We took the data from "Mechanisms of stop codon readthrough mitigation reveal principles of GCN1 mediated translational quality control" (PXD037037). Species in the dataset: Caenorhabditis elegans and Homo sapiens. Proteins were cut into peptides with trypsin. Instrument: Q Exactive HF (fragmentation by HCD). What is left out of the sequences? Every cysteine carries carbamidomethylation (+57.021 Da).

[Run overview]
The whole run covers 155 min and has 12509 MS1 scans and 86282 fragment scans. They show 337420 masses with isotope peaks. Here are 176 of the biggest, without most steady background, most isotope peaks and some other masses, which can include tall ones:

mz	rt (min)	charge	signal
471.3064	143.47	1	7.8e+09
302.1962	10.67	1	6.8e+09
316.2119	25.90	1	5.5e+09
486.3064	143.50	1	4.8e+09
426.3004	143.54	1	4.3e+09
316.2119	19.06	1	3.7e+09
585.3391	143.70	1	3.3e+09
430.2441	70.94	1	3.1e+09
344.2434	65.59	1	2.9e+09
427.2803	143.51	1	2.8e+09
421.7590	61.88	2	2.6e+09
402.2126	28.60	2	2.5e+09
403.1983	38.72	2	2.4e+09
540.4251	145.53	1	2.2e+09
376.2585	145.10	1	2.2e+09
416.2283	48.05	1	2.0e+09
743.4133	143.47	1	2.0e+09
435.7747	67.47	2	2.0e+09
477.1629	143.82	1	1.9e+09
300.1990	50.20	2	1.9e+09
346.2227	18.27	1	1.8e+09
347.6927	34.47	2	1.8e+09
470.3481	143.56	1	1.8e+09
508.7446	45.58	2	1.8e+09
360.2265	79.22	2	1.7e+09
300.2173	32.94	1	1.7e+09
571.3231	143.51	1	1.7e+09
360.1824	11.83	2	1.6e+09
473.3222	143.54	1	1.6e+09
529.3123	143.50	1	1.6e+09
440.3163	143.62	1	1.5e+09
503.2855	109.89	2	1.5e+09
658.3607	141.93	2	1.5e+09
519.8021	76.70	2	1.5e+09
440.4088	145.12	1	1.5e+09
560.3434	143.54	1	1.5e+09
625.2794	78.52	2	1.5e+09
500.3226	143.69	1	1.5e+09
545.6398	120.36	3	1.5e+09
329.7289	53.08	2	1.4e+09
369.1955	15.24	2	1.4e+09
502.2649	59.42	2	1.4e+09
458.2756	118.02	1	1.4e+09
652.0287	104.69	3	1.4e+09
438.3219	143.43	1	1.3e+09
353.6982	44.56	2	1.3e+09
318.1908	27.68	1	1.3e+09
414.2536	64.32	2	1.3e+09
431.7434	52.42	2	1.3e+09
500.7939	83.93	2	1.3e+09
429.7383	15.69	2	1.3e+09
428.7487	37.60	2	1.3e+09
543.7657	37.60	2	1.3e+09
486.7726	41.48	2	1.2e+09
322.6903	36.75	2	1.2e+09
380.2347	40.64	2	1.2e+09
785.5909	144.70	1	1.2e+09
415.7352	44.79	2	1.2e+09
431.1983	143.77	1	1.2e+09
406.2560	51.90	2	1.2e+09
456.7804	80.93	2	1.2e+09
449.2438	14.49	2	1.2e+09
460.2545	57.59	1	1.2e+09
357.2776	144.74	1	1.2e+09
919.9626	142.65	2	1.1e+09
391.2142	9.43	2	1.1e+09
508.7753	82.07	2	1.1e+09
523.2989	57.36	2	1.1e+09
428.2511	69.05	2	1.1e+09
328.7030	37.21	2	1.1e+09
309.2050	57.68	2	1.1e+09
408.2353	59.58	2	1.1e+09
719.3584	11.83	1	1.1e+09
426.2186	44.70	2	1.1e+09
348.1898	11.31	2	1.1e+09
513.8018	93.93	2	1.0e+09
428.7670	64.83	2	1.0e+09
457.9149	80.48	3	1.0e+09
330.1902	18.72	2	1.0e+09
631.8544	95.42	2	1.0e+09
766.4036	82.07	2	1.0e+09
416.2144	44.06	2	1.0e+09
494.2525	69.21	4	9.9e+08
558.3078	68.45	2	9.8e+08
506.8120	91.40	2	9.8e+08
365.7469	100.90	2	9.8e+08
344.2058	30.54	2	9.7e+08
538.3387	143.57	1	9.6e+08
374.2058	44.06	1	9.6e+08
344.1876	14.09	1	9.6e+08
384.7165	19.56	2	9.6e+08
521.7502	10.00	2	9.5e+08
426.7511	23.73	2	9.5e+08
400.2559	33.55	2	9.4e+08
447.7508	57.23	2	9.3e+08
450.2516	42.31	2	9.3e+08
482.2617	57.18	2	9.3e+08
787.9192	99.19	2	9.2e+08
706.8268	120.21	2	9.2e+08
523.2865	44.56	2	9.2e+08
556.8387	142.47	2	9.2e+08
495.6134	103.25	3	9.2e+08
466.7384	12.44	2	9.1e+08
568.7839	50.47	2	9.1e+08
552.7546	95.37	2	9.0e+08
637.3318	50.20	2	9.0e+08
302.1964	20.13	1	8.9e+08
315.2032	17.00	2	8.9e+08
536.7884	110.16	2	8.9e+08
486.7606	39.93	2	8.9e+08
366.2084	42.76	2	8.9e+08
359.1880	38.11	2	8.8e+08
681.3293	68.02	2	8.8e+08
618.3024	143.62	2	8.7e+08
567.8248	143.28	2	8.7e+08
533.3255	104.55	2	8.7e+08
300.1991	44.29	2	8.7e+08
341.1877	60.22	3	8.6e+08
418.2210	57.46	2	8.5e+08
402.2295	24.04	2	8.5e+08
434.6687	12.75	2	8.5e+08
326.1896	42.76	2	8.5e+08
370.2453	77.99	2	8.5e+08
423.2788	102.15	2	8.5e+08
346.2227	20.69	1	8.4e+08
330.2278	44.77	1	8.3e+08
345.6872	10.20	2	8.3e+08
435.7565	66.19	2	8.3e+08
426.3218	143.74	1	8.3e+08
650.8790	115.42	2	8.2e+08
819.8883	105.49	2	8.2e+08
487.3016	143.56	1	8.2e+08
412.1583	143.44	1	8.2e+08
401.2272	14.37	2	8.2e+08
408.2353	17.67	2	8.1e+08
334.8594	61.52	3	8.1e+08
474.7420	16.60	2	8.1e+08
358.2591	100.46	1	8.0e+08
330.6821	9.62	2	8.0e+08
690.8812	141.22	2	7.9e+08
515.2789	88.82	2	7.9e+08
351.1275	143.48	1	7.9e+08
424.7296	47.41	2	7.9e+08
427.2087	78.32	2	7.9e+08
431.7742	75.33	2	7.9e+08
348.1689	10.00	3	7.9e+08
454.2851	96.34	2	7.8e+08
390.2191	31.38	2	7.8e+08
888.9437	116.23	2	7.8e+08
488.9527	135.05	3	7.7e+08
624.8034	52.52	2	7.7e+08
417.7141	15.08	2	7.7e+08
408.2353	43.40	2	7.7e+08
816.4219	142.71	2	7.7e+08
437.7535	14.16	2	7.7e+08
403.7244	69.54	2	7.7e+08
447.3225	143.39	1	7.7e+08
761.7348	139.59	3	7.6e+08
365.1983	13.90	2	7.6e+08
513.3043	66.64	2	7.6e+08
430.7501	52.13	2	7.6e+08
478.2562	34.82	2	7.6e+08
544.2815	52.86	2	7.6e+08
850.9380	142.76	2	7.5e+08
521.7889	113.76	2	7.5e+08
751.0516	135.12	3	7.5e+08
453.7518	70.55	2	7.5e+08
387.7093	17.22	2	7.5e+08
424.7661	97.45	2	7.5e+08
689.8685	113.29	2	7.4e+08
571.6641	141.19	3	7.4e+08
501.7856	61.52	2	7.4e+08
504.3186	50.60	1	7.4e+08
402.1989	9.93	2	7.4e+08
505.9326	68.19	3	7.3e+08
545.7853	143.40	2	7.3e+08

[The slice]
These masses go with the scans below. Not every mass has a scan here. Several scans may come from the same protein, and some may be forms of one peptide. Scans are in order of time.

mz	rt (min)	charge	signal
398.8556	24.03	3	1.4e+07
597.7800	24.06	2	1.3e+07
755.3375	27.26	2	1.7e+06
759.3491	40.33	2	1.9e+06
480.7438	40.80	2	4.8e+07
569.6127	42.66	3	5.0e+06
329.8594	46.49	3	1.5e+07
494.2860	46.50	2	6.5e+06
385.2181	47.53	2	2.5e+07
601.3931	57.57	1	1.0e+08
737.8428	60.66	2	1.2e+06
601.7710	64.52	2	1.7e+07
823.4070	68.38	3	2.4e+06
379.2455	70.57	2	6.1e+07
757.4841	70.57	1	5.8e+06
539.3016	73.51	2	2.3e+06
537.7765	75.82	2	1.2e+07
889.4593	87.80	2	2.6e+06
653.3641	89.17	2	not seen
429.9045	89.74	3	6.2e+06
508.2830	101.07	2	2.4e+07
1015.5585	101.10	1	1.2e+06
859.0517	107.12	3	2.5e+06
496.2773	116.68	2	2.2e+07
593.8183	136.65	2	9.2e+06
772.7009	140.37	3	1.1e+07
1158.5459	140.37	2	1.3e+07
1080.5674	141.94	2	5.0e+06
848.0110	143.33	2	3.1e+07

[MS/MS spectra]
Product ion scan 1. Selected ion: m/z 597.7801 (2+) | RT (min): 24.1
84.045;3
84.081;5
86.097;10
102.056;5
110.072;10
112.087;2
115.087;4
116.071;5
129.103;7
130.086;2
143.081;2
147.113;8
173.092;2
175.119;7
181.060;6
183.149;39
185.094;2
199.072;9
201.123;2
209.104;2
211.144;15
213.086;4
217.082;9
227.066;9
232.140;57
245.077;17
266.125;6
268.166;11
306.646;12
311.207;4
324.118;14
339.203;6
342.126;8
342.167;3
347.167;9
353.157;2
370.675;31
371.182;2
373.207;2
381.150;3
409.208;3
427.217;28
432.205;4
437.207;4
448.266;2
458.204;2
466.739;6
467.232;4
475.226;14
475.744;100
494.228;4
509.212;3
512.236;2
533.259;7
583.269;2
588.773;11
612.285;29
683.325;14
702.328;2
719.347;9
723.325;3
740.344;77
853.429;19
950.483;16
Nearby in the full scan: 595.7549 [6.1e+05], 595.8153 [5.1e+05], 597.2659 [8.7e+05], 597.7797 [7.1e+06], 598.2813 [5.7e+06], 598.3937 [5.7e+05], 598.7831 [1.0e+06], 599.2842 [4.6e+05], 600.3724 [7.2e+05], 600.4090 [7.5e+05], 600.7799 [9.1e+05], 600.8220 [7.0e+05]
What each peak is: y9^2 at 475.744, y7 at 740.344, y2 at 232.140, int PL-28 at 183.149, y7^2 at 370.675, y5 at 612.285, y8^2 at 427.217, y8 at 853.429, b2 at 245.077, y9 at 950.483, int PL at 211.144, b3-18 at 324.118, y4 at 475.226, y6 at 683.325, y5^2 at 306.646, int PLG at 268.166, precursor-18^2 at 588.773, immonium H at 110.072, immonium L/I at 86.097, y3 at 347.167, b2-18 at 227.066, a2 at 217.082, b3 at 342.126, y10^2 at 533.259, y1 at 175.119, int HQ at 266.125, int PLGA at 339.203, y9-18^2 at 466.739, a1 at 102.056, b4-18 at 437.207, y9-17^2 at 467.232, b5-18 at 494.228, int DP at 213.086, y6^2 at 342.167, int HQD at 381.150, y7-17 at 723.325, immonium E-18 at 84.045, b6 at 583.269, int DP-28 at 185.094, y4-17 at 458.204, int AH at 209.104, b5 at 512.236, immonium R-17 at 112.087, b7-18 at 702.328
Best candidate: EDPLGAHQDGR, very strong

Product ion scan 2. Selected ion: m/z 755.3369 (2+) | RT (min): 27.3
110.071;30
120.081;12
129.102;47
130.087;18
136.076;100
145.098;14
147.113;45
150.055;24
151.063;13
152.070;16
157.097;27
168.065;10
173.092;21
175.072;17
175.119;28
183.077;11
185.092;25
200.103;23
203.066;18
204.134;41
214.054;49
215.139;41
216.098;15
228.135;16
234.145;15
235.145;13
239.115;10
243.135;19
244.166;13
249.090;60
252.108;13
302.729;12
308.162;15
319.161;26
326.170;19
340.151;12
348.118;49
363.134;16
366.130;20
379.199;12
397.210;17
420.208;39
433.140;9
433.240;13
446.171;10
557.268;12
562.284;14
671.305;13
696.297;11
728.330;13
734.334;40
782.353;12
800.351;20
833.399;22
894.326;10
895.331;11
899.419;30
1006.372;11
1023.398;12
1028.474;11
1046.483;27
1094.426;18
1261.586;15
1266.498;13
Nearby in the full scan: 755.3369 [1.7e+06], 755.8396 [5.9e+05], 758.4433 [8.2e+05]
What each peak is: b2 at 249.090, y1-18 at 129.102, y1 at 147.113, y2 at 204.134, y4 at 420.208, immonium H at 110.071, y8 at 899.419, y9 at 1046.483, y3 at 319.161, b2-64 at 185.092, y7 at 800.351, y1-17 at 130.087, b3 at 363.134, y11 at 1261.586, y6 at 671.305, y7-18 at 782.353, y5 at 557.268, immonium F at 120.081, y9-18 at 1028.474, y12-17^2 at 696.297, b4-18 at 446.171
Best candidate: TM[Oxidation]NTFVENHTN[Deamidated]GK, very strong

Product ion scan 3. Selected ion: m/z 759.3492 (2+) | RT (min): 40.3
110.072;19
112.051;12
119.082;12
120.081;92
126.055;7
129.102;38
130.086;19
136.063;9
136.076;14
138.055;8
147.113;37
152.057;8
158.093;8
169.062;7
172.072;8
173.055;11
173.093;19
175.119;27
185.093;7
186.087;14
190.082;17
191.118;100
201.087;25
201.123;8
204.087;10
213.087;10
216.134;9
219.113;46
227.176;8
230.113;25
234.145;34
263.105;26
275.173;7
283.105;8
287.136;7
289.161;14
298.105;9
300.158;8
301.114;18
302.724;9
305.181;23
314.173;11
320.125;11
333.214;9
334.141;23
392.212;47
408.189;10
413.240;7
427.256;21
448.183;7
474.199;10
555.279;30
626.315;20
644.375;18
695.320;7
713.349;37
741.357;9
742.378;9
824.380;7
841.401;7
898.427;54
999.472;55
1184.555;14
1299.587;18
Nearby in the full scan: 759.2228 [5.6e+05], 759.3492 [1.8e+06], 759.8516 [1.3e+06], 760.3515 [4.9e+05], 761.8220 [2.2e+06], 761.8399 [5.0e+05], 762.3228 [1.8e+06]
What each peak is: a2 at 191.118, immonium F at 120.081, y10 at 999.472, y9 at 898.427, y4 at 392.212, b2 at 219.113, y1-18 at 129.102, y1 at 147.113, y7 at 713.349, y2 at 234.145, y5 at 555.279, int FD at 263.105, int QT at 230.113, y3 at 305.181, b3 at 334.141, y6 at 626.315, y1-17 at 130.086, int DGQ at 301.114, y13 at 1299.587, y12 at 1184.555, immonium Y at 136.076, int GQ at 186.087, int FDG at 320.125, int DG at 173.055, y2-18 at 216.134, int GQ-28 at 158.093, int GQT at 287.136, int FDGQ at 448.183, y8 at 841.401, y8-17 at 824.380
Best candidate: AFDGQTGQSAYSASK, very strong

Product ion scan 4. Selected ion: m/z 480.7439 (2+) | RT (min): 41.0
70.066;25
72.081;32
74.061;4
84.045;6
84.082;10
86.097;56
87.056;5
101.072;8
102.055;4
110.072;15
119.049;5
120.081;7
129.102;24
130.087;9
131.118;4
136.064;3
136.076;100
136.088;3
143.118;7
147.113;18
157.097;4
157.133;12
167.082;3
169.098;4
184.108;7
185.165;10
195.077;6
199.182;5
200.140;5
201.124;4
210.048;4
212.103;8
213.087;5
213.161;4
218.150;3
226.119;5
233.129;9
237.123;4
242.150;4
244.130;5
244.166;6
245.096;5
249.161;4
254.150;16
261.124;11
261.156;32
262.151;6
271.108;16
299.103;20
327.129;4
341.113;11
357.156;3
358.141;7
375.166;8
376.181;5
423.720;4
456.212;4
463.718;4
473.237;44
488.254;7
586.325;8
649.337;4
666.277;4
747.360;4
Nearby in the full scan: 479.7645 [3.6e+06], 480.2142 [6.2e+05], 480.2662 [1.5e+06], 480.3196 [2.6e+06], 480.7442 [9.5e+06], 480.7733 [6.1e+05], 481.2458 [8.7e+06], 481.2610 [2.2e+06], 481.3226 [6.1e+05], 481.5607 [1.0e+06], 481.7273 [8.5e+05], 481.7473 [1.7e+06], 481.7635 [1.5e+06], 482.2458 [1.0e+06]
What each peak is: immonium Y at 136.076, immonium L/I at 86.097, y4 at 473.237, y2 at 261.156, immonium P at 70.066, y1-18 at 129.102, y1 at 147.113, int PY at 261.124, immonium K-17 at 84.082, int PY-28 at 233.129, y1-17 at 130.087, b2 at 212.103, y5 at 586.325, b3 at 375.166, a2 at 184.108, b3-17 at 358.141, b4 at 488.254, b2-17 at 195.077, y3 at 376.181, int PD at 213.087, y2-17 at 244.130, a1 at 87.056, y7^2 at 423.720, int PDN at 327.129, y4-17 at 456.212, y4^2 at 237.123, b3-18 at 357.156
Best candidate: NPYIPDNK, very strong

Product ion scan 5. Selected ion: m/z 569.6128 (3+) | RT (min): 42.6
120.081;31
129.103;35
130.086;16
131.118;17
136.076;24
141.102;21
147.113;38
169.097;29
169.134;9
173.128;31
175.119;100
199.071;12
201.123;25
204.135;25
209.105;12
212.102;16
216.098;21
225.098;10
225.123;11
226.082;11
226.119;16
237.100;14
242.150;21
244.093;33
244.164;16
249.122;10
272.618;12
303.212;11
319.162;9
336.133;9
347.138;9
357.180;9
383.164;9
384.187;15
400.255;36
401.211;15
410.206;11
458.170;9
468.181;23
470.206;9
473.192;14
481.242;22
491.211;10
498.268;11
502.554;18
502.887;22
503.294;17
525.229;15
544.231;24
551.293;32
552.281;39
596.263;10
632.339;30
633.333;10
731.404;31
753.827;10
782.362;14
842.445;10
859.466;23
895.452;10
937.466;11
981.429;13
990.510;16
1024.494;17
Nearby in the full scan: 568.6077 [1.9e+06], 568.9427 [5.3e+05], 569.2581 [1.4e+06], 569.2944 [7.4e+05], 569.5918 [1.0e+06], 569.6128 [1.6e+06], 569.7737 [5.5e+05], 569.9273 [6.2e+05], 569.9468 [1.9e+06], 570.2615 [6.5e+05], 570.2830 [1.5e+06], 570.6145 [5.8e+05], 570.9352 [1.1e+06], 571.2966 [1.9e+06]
What each peak is: y1 at 147.113, y1-18 at 129.103, y6 at 731.404, y5 at 632.339, y7 at 859.466, b2 at 242.150, y4 at 503.294, y8 at 990.510, y1-17 at 130.086, b2-17 at 225.123, y2 at 303.212, y7-17 at 842.445
Best candidate: IQEAM[Oxidation]QMQVEAERK, strong; or IQEAMQM[Oxidation]QVEAERK, very weak
The fragments leave the site open.

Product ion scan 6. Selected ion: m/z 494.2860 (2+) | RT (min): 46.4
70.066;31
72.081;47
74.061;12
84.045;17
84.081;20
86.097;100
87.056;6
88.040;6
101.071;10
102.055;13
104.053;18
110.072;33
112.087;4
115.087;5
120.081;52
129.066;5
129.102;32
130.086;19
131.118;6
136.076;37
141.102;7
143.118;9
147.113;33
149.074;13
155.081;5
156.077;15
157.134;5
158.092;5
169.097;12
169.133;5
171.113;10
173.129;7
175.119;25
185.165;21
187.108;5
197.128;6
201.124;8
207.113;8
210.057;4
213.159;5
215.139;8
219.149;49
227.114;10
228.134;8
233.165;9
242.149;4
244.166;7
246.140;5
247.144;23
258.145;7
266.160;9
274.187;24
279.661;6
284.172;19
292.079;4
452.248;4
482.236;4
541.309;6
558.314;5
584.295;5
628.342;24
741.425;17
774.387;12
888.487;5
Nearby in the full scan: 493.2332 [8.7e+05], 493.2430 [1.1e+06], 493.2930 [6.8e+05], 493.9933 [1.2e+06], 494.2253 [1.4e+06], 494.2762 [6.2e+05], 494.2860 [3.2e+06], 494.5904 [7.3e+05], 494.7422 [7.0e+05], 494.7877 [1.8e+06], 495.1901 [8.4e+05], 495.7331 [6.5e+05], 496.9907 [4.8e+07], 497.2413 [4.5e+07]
What each peak is: immonium L/I at 86.097, immonium F at 120.081, a2 at 219.149, immonium V at 72.081, immonium H at 110.072, y1 at 147.113, y1-18 at 129.102, y6 at 628.342, b2 at 247.144, immonium K-17 at 84.081, y1-17 at 130.086, y2 at 284.172, y7 at 741.425, int GI at 171.113, y2-18 at 266.160, int GI-28 at 143.118, int IS at 201.124, int IS-28 at 173.129, int SGI at 258.145, y5 at 541.309, y8 at 888.487
Best candidate: VFISSGIHK, very strong

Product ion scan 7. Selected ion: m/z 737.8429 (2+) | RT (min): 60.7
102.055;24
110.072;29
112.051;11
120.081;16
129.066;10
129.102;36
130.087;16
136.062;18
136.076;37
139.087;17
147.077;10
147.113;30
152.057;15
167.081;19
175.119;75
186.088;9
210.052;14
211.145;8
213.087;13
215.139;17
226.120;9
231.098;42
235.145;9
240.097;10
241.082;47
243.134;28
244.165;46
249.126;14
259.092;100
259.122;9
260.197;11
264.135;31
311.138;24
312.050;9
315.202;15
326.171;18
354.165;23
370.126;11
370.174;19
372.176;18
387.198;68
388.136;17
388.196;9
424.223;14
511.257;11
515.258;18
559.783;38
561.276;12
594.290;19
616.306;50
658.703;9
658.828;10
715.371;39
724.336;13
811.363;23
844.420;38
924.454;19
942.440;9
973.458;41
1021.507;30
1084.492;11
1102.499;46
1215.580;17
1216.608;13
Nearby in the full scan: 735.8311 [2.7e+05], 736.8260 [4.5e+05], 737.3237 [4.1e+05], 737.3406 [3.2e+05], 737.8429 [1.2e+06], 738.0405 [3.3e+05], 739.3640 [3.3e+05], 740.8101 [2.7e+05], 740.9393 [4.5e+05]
What each peak is: b2 at 259.092, y1 at 175.119, y3 at 387.198, y5 at 616.306, b2-18 at 241.082, y9 at 1102.499, a2 at 231.098, y8 at 973.458, y6 at 715.371, y7 at 844.420, int EI at 243.134, a1 at 102.055, b3-18 at 354.165, y3-17 at 370.174, y4 at 515.258, b3 at 372.176, int EI-28 at 215.139, int EEE at 388.136, y10 at 1215.580, int PD at 213.087, int EEE-18 at 370.126, y9-18 at 1084.492, int QP at 226.120
Best candidate: EEIEEEVTQPDR at M+1, very strong

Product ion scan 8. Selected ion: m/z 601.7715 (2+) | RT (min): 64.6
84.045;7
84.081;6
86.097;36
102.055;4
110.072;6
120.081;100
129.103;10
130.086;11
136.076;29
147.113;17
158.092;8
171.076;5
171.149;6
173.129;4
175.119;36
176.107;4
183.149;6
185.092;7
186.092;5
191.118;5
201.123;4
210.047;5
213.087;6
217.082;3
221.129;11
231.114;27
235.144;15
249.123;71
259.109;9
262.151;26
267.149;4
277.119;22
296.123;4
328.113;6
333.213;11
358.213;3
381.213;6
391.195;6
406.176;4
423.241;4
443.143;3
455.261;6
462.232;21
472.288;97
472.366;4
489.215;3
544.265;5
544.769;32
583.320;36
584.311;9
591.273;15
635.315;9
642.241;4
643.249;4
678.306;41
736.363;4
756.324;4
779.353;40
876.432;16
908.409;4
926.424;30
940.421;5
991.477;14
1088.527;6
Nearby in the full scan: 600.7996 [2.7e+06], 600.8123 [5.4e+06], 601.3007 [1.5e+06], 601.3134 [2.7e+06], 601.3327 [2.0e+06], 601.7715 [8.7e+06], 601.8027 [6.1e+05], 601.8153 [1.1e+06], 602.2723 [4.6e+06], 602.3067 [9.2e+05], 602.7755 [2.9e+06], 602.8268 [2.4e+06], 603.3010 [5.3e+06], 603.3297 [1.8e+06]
What each peak is: immonium F at 120.081, a2 at 249.123, y6 at 678.306, y7 at 779.353, y1 at 175.119, y8 at 926.424, y2 at 262.151, b2 at 277.119, y4 at 462.232, y5 at 591.273, b2-18 at 259.109, y1-17 at 158.092, immonium E-18 at 84.045, y3 at 391.195, a1 at 102.055, y8-18 at 908.409, b3-18 at 406.176, int SE at 217.082
Best candidate: EFFTSEAESR, very strong

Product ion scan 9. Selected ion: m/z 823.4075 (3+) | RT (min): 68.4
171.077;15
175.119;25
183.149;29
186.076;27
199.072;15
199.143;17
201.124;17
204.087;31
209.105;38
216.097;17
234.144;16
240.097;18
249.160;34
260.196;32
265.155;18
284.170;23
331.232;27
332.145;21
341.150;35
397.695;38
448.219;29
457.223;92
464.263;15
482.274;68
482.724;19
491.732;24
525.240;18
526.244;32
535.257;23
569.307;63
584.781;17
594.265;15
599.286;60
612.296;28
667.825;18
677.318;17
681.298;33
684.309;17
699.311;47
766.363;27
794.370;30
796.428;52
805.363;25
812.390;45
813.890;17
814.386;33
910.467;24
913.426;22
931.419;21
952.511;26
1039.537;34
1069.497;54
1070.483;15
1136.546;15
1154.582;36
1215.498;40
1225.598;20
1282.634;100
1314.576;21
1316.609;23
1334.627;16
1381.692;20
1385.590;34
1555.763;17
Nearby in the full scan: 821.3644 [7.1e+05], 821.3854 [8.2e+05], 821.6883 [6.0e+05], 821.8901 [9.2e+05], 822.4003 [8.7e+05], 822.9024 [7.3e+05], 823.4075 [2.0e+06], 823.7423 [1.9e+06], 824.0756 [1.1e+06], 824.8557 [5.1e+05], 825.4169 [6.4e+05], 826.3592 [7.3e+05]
What each peak is: y13 at 1282.634, b9^2 at 457.223, y4 at 482.274, y5 at 569.307, b11-18 at 1069.497, y7 at 796.428, b7 at 699.311, b8 at 812.390, b2 at 209.105, b8-18^2 at 397.695, y11 at 1154.582, b7-18^2 at 341.150, y10 at 1039.537, b7-18 at 681.298, b8-18 at 794.370, b9-18^2 at 448.219, y9 at 952.511, b10-18^2 at 491.732, b11-18^2 at 535.257, y2 at 284.170, b9 at 913.426, y12 at 1225.598, y14 at 1381.692, b5 at 525.240, y16 at 1555.763, int SI at 201.124, b12-18^2 at 584.781, int SQ at 216.097, y4-18 at 464.263, b11-17 at 1070.483, b6-18 at 594.265
Best candidate: HATSQSSITSSVGADSGVNLSPTHK, very strong

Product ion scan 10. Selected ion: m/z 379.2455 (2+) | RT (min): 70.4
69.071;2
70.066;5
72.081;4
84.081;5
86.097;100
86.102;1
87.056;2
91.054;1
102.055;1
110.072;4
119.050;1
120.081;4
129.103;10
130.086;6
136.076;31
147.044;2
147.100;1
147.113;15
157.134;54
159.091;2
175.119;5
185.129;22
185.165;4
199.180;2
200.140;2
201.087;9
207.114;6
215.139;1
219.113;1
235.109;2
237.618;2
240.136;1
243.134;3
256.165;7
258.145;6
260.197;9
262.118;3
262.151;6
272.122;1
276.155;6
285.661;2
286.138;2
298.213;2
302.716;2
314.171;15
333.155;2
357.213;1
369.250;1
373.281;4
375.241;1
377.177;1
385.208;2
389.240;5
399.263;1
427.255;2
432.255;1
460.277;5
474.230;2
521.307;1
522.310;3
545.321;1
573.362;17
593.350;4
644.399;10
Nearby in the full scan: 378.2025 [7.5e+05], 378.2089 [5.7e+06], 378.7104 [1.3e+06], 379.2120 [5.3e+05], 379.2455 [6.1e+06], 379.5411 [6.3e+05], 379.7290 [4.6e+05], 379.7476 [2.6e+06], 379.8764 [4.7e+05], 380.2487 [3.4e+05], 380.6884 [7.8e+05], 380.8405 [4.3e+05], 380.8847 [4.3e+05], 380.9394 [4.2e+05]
What each peak is: immonium L/I at 86.097, a2 at 157.134, b2 at 185.129, y5 at 573.362, int ALE at 314.171, y1 at 147.113, y6 at 644.399, y1-18 at 129.103, int ALA at 256.165, y1-17 at 130.086, y2 at 276.155, y2-18 at 258.145, y3 at 389.240, immonium K-17 at 84.081, y4 at 460.277, int LE at 243.134, int LALE at 427.255, b3 at 298.213, int LE-28 at 215.139, immonium E at 102.055, b4 at 369.250
Best candidate: IALALEK, very strong

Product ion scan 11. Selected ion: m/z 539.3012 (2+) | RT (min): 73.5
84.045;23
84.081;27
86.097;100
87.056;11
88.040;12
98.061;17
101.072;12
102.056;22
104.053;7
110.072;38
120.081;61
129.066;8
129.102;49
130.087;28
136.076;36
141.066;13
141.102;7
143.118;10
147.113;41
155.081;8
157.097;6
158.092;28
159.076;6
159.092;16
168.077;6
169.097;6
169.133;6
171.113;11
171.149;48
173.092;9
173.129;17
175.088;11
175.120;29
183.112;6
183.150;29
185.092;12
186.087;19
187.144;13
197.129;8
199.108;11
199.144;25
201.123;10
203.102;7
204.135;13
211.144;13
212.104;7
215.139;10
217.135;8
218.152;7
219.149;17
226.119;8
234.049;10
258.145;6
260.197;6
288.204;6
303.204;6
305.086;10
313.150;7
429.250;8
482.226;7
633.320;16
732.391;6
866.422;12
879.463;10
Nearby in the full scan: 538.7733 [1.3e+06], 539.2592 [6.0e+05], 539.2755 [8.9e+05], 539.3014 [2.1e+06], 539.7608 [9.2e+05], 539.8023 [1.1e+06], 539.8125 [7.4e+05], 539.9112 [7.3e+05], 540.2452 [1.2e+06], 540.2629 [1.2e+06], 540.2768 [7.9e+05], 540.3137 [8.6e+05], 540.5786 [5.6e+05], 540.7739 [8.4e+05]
What each peak is: immonium F at 120.081, y1-18 at 129.102, a2 at 171.149, y1 at 147.113, y1-17 at 130.087, immonium K-17 at 84.081, b2 at 199.144, y7 at 633.320, y2 at 204.135, immonium D at 88.040, y9 at 879.463, y3 at 303.204, y8 at 732.391, int SAV at 258.145
Best candidate: VVFVGDSAVGK, very strong

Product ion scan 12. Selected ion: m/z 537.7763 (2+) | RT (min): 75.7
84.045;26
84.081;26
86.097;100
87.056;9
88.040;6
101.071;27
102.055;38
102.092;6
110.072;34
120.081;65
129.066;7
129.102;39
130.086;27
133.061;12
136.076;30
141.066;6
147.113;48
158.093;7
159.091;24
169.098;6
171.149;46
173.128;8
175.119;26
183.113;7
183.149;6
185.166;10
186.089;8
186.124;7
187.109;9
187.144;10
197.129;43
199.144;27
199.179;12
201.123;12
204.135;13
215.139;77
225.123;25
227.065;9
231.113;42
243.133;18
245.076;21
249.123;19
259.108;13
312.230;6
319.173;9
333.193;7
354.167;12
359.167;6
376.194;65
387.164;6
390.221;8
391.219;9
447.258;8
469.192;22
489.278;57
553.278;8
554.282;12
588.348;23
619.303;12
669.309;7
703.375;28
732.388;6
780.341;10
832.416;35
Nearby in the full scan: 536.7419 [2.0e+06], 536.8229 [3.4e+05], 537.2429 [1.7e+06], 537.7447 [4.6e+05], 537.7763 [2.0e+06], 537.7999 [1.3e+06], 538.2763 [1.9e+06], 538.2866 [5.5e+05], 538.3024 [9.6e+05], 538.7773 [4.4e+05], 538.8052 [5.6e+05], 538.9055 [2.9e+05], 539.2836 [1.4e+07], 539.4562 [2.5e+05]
What each peak is: immonium L/I at 86.097, a2 at 215.139, y4 at 376.194, y5 at 489.278, a1 at 102.055, y8 at 832.416, y7 at 703.375, y1 at 175.119, immonium E-18 at 84.045, b2-18 at 225.123, y6 at 588.348, b4-18 at 469.192, int ED at 245.076, b2 at 243.133, b3-18 at 354.167, int ED-18 at 227.065, y3 at 319.173, y1-17 at 158.093, immonium D at 88.040, y4-17 at 359.167
Best candidate: ELEDVLGGSR, very strong

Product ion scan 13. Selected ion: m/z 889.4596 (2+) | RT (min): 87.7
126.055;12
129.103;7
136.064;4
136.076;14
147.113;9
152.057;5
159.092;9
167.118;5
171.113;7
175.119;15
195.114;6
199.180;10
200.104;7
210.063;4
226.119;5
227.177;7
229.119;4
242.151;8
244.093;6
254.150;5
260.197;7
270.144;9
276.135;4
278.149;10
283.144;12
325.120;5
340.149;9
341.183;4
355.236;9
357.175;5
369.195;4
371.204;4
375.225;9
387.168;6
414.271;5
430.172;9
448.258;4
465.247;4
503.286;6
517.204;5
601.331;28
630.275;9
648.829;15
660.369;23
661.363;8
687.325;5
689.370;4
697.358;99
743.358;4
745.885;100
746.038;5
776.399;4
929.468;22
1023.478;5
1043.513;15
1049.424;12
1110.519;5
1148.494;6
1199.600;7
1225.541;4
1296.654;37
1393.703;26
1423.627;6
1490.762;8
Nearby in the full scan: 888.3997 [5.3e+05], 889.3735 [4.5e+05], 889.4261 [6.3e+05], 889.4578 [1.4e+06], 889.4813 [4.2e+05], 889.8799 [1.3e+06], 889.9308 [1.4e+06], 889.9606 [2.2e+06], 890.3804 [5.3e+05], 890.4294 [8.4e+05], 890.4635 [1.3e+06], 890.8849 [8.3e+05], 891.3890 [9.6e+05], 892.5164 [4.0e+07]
What each peak is: y15^2 at 745.885, y14^2 at 697.358, y13 at 1296.654, y14 at 1393.703, y6 at 660.369, y9 at 929.468, y1 at 175.119, y10 at 1043.513, y13^2 at 648.829, b3-18 at 270.144, y15 at 1490.762, y12 at 1199.600, int PP at 195.114, int PP-28 at 167.118, int PGV at 254.150, int PPGVN at 465.247, int PPPGV at 448.258
Best candidate: VSTPPPGVNPGDGSELVR, strong
Further peaks fit a co-eluting peptide: ILQFQVSDESEMSHK (2+), giving y1 at 147.113, b2 at 227.177, b3 at 355.236, y3 at 371.204, y9 at 1049.424, y10 at 1148.494

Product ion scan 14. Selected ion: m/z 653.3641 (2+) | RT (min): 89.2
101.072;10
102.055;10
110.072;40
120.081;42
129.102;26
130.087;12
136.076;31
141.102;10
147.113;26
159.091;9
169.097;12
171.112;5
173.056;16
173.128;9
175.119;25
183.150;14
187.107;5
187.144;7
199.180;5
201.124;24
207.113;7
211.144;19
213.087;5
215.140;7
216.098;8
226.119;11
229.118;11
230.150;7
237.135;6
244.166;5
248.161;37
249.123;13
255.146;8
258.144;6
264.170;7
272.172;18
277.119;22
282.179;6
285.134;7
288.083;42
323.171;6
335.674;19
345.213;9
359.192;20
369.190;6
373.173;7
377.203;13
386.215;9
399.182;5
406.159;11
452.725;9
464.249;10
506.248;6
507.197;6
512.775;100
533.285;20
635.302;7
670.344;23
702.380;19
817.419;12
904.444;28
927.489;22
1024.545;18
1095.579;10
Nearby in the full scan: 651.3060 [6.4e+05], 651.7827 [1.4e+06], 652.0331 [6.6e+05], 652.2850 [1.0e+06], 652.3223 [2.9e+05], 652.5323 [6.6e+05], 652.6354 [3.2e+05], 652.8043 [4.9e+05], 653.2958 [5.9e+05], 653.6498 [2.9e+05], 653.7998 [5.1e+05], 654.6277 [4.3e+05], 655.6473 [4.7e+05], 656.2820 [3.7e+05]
What each peak is: y9^2 at 512.775, y1 at 175.119, y8 at 927.489, b2 at 211.144, y6 at 702.380, y9 at 1024.545, a2 at 183.150, immonium Q at 101.072, y10 at 1095.579, immonium E at 102.055, y8^2 at 464.249, b3-18 at 264.170, b3 at 282.179, int PPQ at 323.171
Best candidate: LPAPPQPSELTR, strong

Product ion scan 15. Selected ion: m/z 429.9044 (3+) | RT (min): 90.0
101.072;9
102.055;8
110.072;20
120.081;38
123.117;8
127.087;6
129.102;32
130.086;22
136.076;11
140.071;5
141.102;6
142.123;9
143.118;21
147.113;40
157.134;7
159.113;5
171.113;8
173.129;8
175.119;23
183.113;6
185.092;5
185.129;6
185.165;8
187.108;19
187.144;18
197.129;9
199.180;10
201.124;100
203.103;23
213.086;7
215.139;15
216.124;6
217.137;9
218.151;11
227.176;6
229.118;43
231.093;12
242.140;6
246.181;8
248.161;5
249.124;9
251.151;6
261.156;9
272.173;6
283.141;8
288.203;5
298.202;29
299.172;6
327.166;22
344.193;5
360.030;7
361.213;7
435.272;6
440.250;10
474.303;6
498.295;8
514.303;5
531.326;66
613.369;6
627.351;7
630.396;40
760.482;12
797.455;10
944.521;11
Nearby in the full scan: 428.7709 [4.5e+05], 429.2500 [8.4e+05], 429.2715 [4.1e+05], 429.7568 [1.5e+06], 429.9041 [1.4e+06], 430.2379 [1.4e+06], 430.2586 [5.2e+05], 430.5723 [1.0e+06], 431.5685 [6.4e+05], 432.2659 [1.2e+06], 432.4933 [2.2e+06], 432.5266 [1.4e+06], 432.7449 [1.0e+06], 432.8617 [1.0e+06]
What each peak is: y1 at 147.113, immonium F at 120.081, y1-18 at 129.102, y1-17 at 130.086, immonium H at 110.072, a2 at 187.144, b2 at 215.139, y8 at 944.521, y7 at 797.455, b2-18 at 197.129, immonium E at 102.055, y5 at 627.351, y2 at 248.161
Best candidate: ITEFGLEHLTK, very strong

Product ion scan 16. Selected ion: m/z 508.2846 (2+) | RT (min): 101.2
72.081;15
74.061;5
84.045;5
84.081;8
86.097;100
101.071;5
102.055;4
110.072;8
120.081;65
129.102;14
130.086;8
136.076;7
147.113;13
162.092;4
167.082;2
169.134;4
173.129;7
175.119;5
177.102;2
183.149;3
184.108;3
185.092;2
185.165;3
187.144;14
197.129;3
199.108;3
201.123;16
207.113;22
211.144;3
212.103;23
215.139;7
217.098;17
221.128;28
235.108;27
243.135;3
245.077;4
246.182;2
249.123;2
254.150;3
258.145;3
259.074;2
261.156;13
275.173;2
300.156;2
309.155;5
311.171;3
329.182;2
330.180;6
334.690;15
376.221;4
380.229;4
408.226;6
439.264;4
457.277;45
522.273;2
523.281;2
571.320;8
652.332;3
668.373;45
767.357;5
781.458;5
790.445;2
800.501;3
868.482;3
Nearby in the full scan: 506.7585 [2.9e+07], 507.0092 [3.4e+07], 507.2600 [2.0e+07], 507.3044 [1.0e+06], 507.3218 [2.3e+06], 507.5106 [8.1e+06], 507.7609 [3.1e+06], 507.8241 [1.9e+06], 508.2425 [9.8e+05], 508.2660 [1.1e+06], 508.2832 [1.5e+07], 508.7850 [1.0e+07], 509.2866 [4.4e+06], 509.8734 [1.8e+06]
What each peak is: immonium L/I at 86.097, immonium F at 120.081, y5 at 457.277, y7 at 668.373, b2 at 235.108, int PN at 212.103, a2 at 207.113, b2-18 at 217.098, int SL at 201.123, immonium V at 72.081, y7^2 at 334.690, y1-18 at 129.102, y3 at 261.156, y1 at 147.113, y1-17 at 130.086, y6 at 571.320, immonium K-17 at 84.081, int SL-28 at 173.129, b3-18 at 330.180, int PNPV at 408.226, y8 at 781.458, int PNP at 309.155, int PV-28 at 169.134, int LP at 211.144, y9 at 868.482, int LP-28 at 183.149, int NPV at 311.171, int PN-28 at 184.108, int PV at 197.129, int PVG at 254.150
Best candidate: FSLPNPVGGK, very strong

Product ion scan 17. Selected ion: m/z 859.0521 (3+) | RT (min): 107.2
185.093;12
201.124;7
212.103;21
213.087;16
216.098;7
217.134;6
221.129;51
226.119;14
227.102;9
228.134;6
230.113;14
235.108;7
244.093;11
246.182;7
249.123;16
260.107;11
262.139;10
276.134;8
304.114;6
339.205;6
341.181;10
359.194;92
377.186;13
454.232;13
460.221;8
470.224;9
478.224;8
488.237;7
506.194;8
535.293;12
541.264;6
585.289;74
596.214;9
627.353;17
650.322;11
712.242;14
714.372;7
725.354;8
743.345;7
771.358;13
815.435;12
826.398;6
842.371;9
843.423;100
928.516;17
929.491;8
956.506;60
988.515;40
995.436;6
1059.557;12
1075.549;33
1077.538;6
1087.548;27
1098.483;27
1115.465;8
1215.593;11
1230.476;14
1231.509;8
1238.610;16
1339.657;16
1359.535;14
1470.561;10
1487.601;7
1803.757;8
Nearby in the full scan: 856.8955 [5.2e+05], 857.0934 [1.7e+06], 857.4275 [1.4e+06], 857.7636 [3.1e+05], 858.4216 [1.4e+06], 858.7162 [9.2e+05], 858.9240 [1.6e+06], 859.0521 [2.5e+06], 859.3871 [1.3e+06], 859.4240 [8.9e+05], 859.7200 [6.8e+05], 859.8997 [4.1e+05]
What each peak is: b7 at 843.423, y3 at 359.194, y5 at 585.289, b8 at 956.506, b9 at 1087.548, a8 at 928.516, b5 at 627.353, int PD at 213.087, y10 at 1230.476, y11 at 1359.535, y6 at 771.358, y6-18^2 at 377.186, a9 at 1059.557, int PD-28 at 185.093, int MQ at 260.107, b10 at 1215.593, y2 at 262.139, y12-17 at 1470.561, y3-18 at 341.181, int PE at 227.102, y4-18 at 470.224, b15 at 1803.757, y9 at 1115.465, y12 at 1487.601, b6 at 714.372, y4 at 488.237, b16^2 at 995.436, b7-17 at 826.398
Best candidate: RIIEDSEIMQEDDDNWPEPDK at M+1, very strong

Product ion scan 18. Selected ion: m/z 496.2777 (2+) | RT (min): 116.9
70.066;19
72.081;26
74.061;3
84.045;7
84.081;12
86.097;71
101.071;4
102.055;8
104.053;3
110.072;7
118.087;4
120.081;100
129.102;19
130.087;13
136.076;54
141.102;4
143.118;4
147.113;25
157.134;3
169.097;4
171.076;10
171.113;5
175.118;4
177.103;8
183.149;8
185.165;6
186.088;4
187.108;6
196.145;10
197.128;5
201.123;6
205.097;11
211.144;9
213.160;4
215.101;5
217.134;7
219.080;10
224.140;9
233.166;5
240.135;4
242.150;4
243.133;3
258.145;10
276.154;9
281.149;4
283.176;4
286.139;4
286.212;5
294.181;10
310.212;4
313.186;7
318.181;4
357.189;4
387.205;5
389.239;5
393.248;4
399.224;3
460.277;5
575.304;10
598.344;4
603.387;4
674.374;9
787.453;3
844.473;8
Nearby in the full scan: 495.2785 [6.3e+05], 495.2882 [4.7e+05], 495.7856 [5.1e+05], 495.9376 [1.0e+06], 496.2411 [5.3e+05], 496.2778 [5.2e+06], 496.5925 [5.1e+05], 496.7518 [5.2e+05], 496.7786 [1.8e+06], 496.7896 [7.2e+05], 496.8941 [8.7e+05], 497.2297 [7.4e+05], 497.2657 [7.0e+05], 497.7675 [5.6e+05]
What each peak is: immonium F at 120.081, immonium L/I at 86.097, immonium V at 72.081, y1 at 147.113, y1-18 at 129.102, y1-17 at 130.087, immonium K-17 at 84.081, b2 at 205.097, y2-18 at 258.145, y5 at 575.304, y6 at 674.374, y2 at 276.154, a2 at 177.103, y8 at 844.473, immonium E at 102.055, immonium E-18 at 84.045, int LV-28 at 185.165, int VD-28 at 187.108, int VD at 215.101, y3 at 389.239, y4 at 460.277, int GL at 171.113, int VDA at 286.139, int LV at 213.160, b3 at 318.181, int GL-28 at 143.118, int LE at 243.133, y7 at 787.453, int LVDA at 399.224
Best candidate: FGLVDALEK, very strong

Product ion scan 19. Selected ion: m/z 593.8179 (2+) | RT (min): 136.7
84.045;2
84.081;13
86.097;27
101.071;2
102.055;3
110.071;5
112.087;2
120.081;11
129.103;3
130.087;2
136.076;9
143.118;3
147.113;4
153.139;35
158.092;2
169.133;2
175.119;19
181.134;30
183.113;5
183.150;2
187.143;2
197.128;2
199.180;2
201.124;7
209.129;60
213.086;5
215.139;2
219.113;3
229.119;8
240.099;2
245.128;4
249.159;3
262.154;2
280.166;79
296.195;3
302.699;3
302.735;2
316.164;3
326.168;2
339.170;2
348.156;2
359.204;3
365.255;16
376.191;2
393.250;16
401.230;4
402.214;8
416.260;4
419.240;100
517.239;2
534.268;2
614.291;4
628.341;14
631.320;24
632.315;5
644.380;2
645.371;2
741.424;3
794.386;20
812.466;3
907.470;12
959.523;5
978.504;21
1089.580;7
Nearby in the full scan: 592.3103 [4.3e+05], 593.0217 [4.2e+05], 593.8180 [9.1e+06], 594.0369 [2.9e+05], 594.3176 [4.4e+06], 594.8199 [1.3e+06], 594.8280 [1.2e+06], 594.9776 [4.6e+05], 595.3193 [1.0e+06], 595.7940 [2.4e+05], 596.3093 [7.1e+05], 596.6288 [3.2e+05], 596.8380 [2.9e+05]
What each peak is: -
Best candidate: no confident match

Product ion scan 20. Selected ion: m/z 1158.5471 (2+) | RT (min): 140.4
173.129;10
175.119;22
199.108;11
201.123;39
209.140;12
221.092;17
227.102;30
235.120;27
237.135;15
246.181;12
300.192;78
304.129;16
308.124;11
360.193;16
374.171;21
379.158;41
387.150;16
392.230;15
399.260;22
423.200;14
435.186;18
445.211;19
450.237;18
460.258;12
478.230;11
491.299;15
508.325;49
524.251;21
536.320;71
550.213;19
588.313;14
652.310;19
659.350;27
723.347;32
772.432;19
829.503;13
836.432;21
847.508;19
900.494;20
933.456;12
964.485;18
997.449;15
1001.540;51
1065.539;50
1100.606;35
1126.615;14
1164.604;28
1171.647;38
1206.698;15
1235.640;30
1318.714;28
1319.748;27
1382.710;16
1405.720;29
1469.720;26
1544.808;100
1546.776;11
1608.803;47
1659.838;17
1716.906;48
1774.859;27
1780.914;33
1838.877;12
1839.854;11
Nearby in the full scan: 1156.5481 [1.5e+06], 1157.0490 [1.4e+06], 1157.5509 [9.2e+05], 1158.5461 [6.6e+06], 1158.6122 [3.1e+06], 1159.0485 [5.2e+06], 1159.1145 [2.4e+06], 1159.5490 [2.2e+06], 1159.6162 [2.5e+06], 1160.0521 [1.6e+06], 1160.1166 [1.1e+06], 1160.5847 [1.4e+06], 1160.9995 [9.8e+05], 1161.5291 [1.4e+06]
What each peak is: y14-64 at 1544.808, y9-64 at 1001.540, y9 at 1065.539, y14 at 1608.803, b4 at 379.158, y11-64 at 1171.647, y10-64 at 1100.606, y6 at 723.347, y11 at 1235.640, y12-64 at 1318.714, y10 at 1164.604, y16-64 at 1774.859, y6-64 at 659.350, y1 at 175.119, int PEF at 374.171, y4 at 524.251, y7 at 836.432, y8-64 at 900.494, y7-64 at 772.432, int PEFA at 445.211, y5 at 652.310, y8 at 964.485, a5 at 450.237, int YGVD at 435.186, y15-64 at 1659.838, int GVDD at 387.150, y12 at 1382.710, b3-18 at 304.129, y3 at 423.200, y5-64 at 588.313, y16 at 1838.877, b5 at 478.230, int SYG at 308.124
Best candidate: ASYGVDDPEFAVTQLAQTTM[Oxidation]R, very strong

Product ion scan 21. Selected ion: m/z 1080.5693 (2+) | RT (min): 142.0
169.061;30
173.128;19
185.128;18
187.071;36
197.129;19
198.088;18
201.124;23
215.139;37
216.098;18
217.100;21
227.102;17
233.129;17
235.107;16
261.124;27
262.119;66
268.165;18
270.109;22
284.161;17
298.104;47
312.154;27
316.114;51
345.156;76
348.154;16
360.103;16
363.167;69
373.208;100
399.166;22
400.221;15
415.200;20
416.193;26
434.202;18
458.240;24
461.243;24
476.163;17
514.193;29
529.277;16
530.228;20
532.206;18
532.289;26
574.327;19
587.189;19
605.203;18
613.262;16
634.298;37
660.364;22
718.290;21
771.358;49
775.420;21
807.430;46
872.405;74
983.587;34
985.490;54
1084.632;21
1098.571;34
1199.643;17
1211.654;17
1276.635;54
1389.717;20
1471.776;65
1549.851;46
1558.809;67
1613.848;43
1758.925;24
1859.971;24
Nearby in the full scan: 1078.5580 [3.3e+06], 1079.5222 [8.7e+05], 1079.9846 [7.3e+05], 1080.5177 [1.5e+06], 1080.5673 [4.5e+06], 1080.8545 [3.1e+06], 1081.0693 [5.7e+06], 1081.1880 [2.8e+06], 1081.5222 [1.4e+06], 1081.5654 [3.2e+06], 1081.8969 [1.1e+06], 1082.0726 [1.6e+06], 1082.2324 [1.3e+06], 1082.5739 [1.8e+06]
What each peak is: y3 at 373.208, b3-18 at 345.156, b3 at 363.167, b2 at 262.119, y15-64 at 1549.851, y15^2 at 807.430, y15 at 1613.848, y9 at 983.587, b4-18 at 458.240, y6 at 660.364, y10 at 1084.632, int PGLM[Oxidation] at 415.200, int PGLM[Oxidation]D at 530.228, int PGL at 268.165, y11 at 1199.643, b5-18 at 529.277, int NTIA at 400.221
Best candidate: FNTIAPGLM[Oxidation]DTPLLSSLPEK, strong
Further peaks fit a co-eluting peptide: EGEFSLTGSDDEITSISPYLIITHNCNVK (3+), giving b2 at 187.071, b3 at 316.114, y5 at 634.298, y6 at 771.358, y7 at 872.405, y8 at 985.490, y9 at 1098.571, y10 at 1211.654, y12 at 1471.776, y13 at 1558.809, y15 at 1758.925, y16 at 1859.971

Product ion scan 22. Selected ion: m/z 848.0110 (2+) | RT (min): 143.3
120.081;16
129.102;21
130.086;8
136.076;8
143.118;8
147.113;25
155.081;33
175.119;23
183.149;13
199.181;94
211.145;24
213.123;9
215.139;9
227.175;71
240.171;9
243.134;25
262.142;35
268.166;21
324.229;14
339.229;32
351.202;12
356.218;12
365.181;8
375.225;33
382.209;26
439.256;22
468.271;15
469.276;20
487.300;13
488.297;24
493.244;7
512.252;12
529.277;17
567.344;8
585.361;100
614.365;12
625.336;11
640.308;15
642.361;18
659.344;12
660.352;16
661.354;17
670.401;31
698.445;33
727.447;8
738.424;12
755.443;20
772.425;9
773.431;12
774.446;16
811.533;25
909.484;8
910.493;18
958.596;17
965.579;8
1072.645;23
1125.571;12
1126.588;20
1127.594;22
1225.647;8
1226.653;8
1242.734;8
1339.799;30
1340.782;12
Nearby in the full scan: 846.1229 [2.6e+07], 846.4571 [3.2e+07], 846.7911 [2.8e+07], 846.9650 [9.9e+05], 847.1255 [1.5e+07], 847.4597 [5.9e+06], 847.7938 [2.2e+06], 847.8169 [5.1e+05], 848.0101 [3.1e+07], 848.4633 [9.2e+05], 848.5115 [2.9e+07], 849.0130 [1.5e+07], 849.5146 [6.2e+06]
What each peak is: y5 at 585.361, a2 at 199.181, b2 at 227.175, y2 at 262.142, int PG at 155.081, y6 at 698.445, y3 at 375.225, y12^2 at 670.401, y12 at 1339.799, int PGLN at 382.209, int LE at 243.134, y1 at 147.113, y7 at 811.533, int LP at 211.145, y9 at 1072.645, int PIID at 439.256, int PGL at 268.166, y1-18 at 129.102, int PGLNFL at 642.361, int PGLNF at 529.277, y8 at 958.596, immonium F at 120.081, int LLP at 324.229, int LP-28 at 183.149, b3 at 356.218, int LE-28 at 215.139, y1-17 at 130.086, y5-18 at 567.344
Best candidate: ILEPGLNFLLPIIDK, very strong

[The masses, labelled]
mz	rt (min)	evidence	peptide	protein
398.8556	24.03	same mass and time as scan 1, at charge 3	EDPLGAHQDGR	hrg-11.2
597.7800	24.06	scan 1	EDPLGAHQDGR	hrg-11.2
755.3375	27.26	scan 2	TM[Oxidation]NTFVENHTN[Deamidated]GK	srp-2
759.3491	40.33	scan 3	AFDGQTGQSAYSASK	ard-1
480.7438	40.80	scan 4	NPYIPDNK	hrg-11.2
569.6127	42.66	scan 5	IQEAM[Oxidation]QMQVEAERK (site uncertain)	stl-1
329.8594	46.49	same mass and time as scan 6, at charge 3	VFISSGIHK	srp-2
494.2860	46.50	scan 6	VFISSGIHK	srp-2
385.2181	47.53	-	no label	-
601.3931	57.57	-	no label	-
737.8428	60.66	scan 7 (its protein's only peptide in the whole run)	EEIEEEVTQPDR at M+1	rabr-2 (rests on one peptide)
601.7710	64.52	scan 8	EFFTSEAESR	srp-2
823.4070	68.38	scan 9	HATSQSSITSSVGADSGVNLSPTHK	CUE domain-containing protein (Q9N4I3)
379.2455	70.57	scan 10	IALALEK	stl-1
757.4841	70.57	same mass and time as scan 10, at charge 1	IALALEK	stl-1
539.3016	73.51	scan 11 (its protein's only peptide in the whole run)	VVFVGDSAVGK	rabr-2 (rests on one peptide)
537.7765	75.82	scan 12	ELEDVLGGSR	srp-2
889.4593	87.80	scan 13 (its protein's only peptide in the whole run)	VSTPPPGVNPGDGSELVR	tns-1 (rests on one peptide)
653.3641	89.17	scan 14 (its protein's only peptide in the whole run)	LPAPPQPSELTR	let-49 (rests on one peptide)
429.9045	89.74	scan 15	ITEFGLEHLTK	C05C8.1
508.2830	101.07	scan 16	FSLPNPVGGK	hrg-11.2
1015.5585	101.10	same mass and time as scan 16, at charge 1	FSLPNPVGGK	hrg-11.2
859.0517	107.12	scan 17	RIIEDSEIMQEDDDNWPEPDK at M+1	mag-1
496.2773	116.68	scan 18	FGLVDALEK	srp-2
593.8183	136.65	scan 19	no label	-
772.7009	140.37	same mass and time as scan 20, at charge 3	ASYGVDDPEFAVTQLAQTTM[Oxidation]R	stl-1
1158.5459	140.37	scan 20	ASYGVDDPEFAVTQLAQTTM[Oxidation]R	stl-1
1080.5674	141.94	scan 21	FNTIAPGLM[Oxidation]DTPLLSSLPEK	ard-1
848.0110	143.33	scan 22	ILEPGLNFLLPIIDK	stl-1

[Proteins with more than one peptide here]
- Scans 1, 4 and 16: 3 peptides of C-type LECtin (hrg-11.2, Q19853). These scans cover residues 104-111 and 1844-1864 of its 2229 residues.
- Scans 2, 6, 8, 12 and 18: 5 peptides of Serpin domain-containing protein (srp-2, O17365). These scans cover residues 50-59, 124-136, 176-185, 228-236 and 295-303 of its 359 residues.
- Scans 3 and 21: 2 peptides of 3-hydroxyacyl-CoA dehydrogenase type-2 (ard-1, Q19102). These scans cover residues 155-169 and 190-209 of its 258 residues.
- Scans 5, 10, 20 and 22: 4 peptides of Stomatin-like protein stl-1 (stl-1, H2FLJ1). These scans cover residues 58-72, 115-135, 186-199 and 261-267 of its 324 residues.
- Scans 7 and 11: 2 peptides of Ras-related protein Rab-44 (rabr-2, Q9XXA4). These scans cover residues 190-201 and 205-215 of its 395 residues.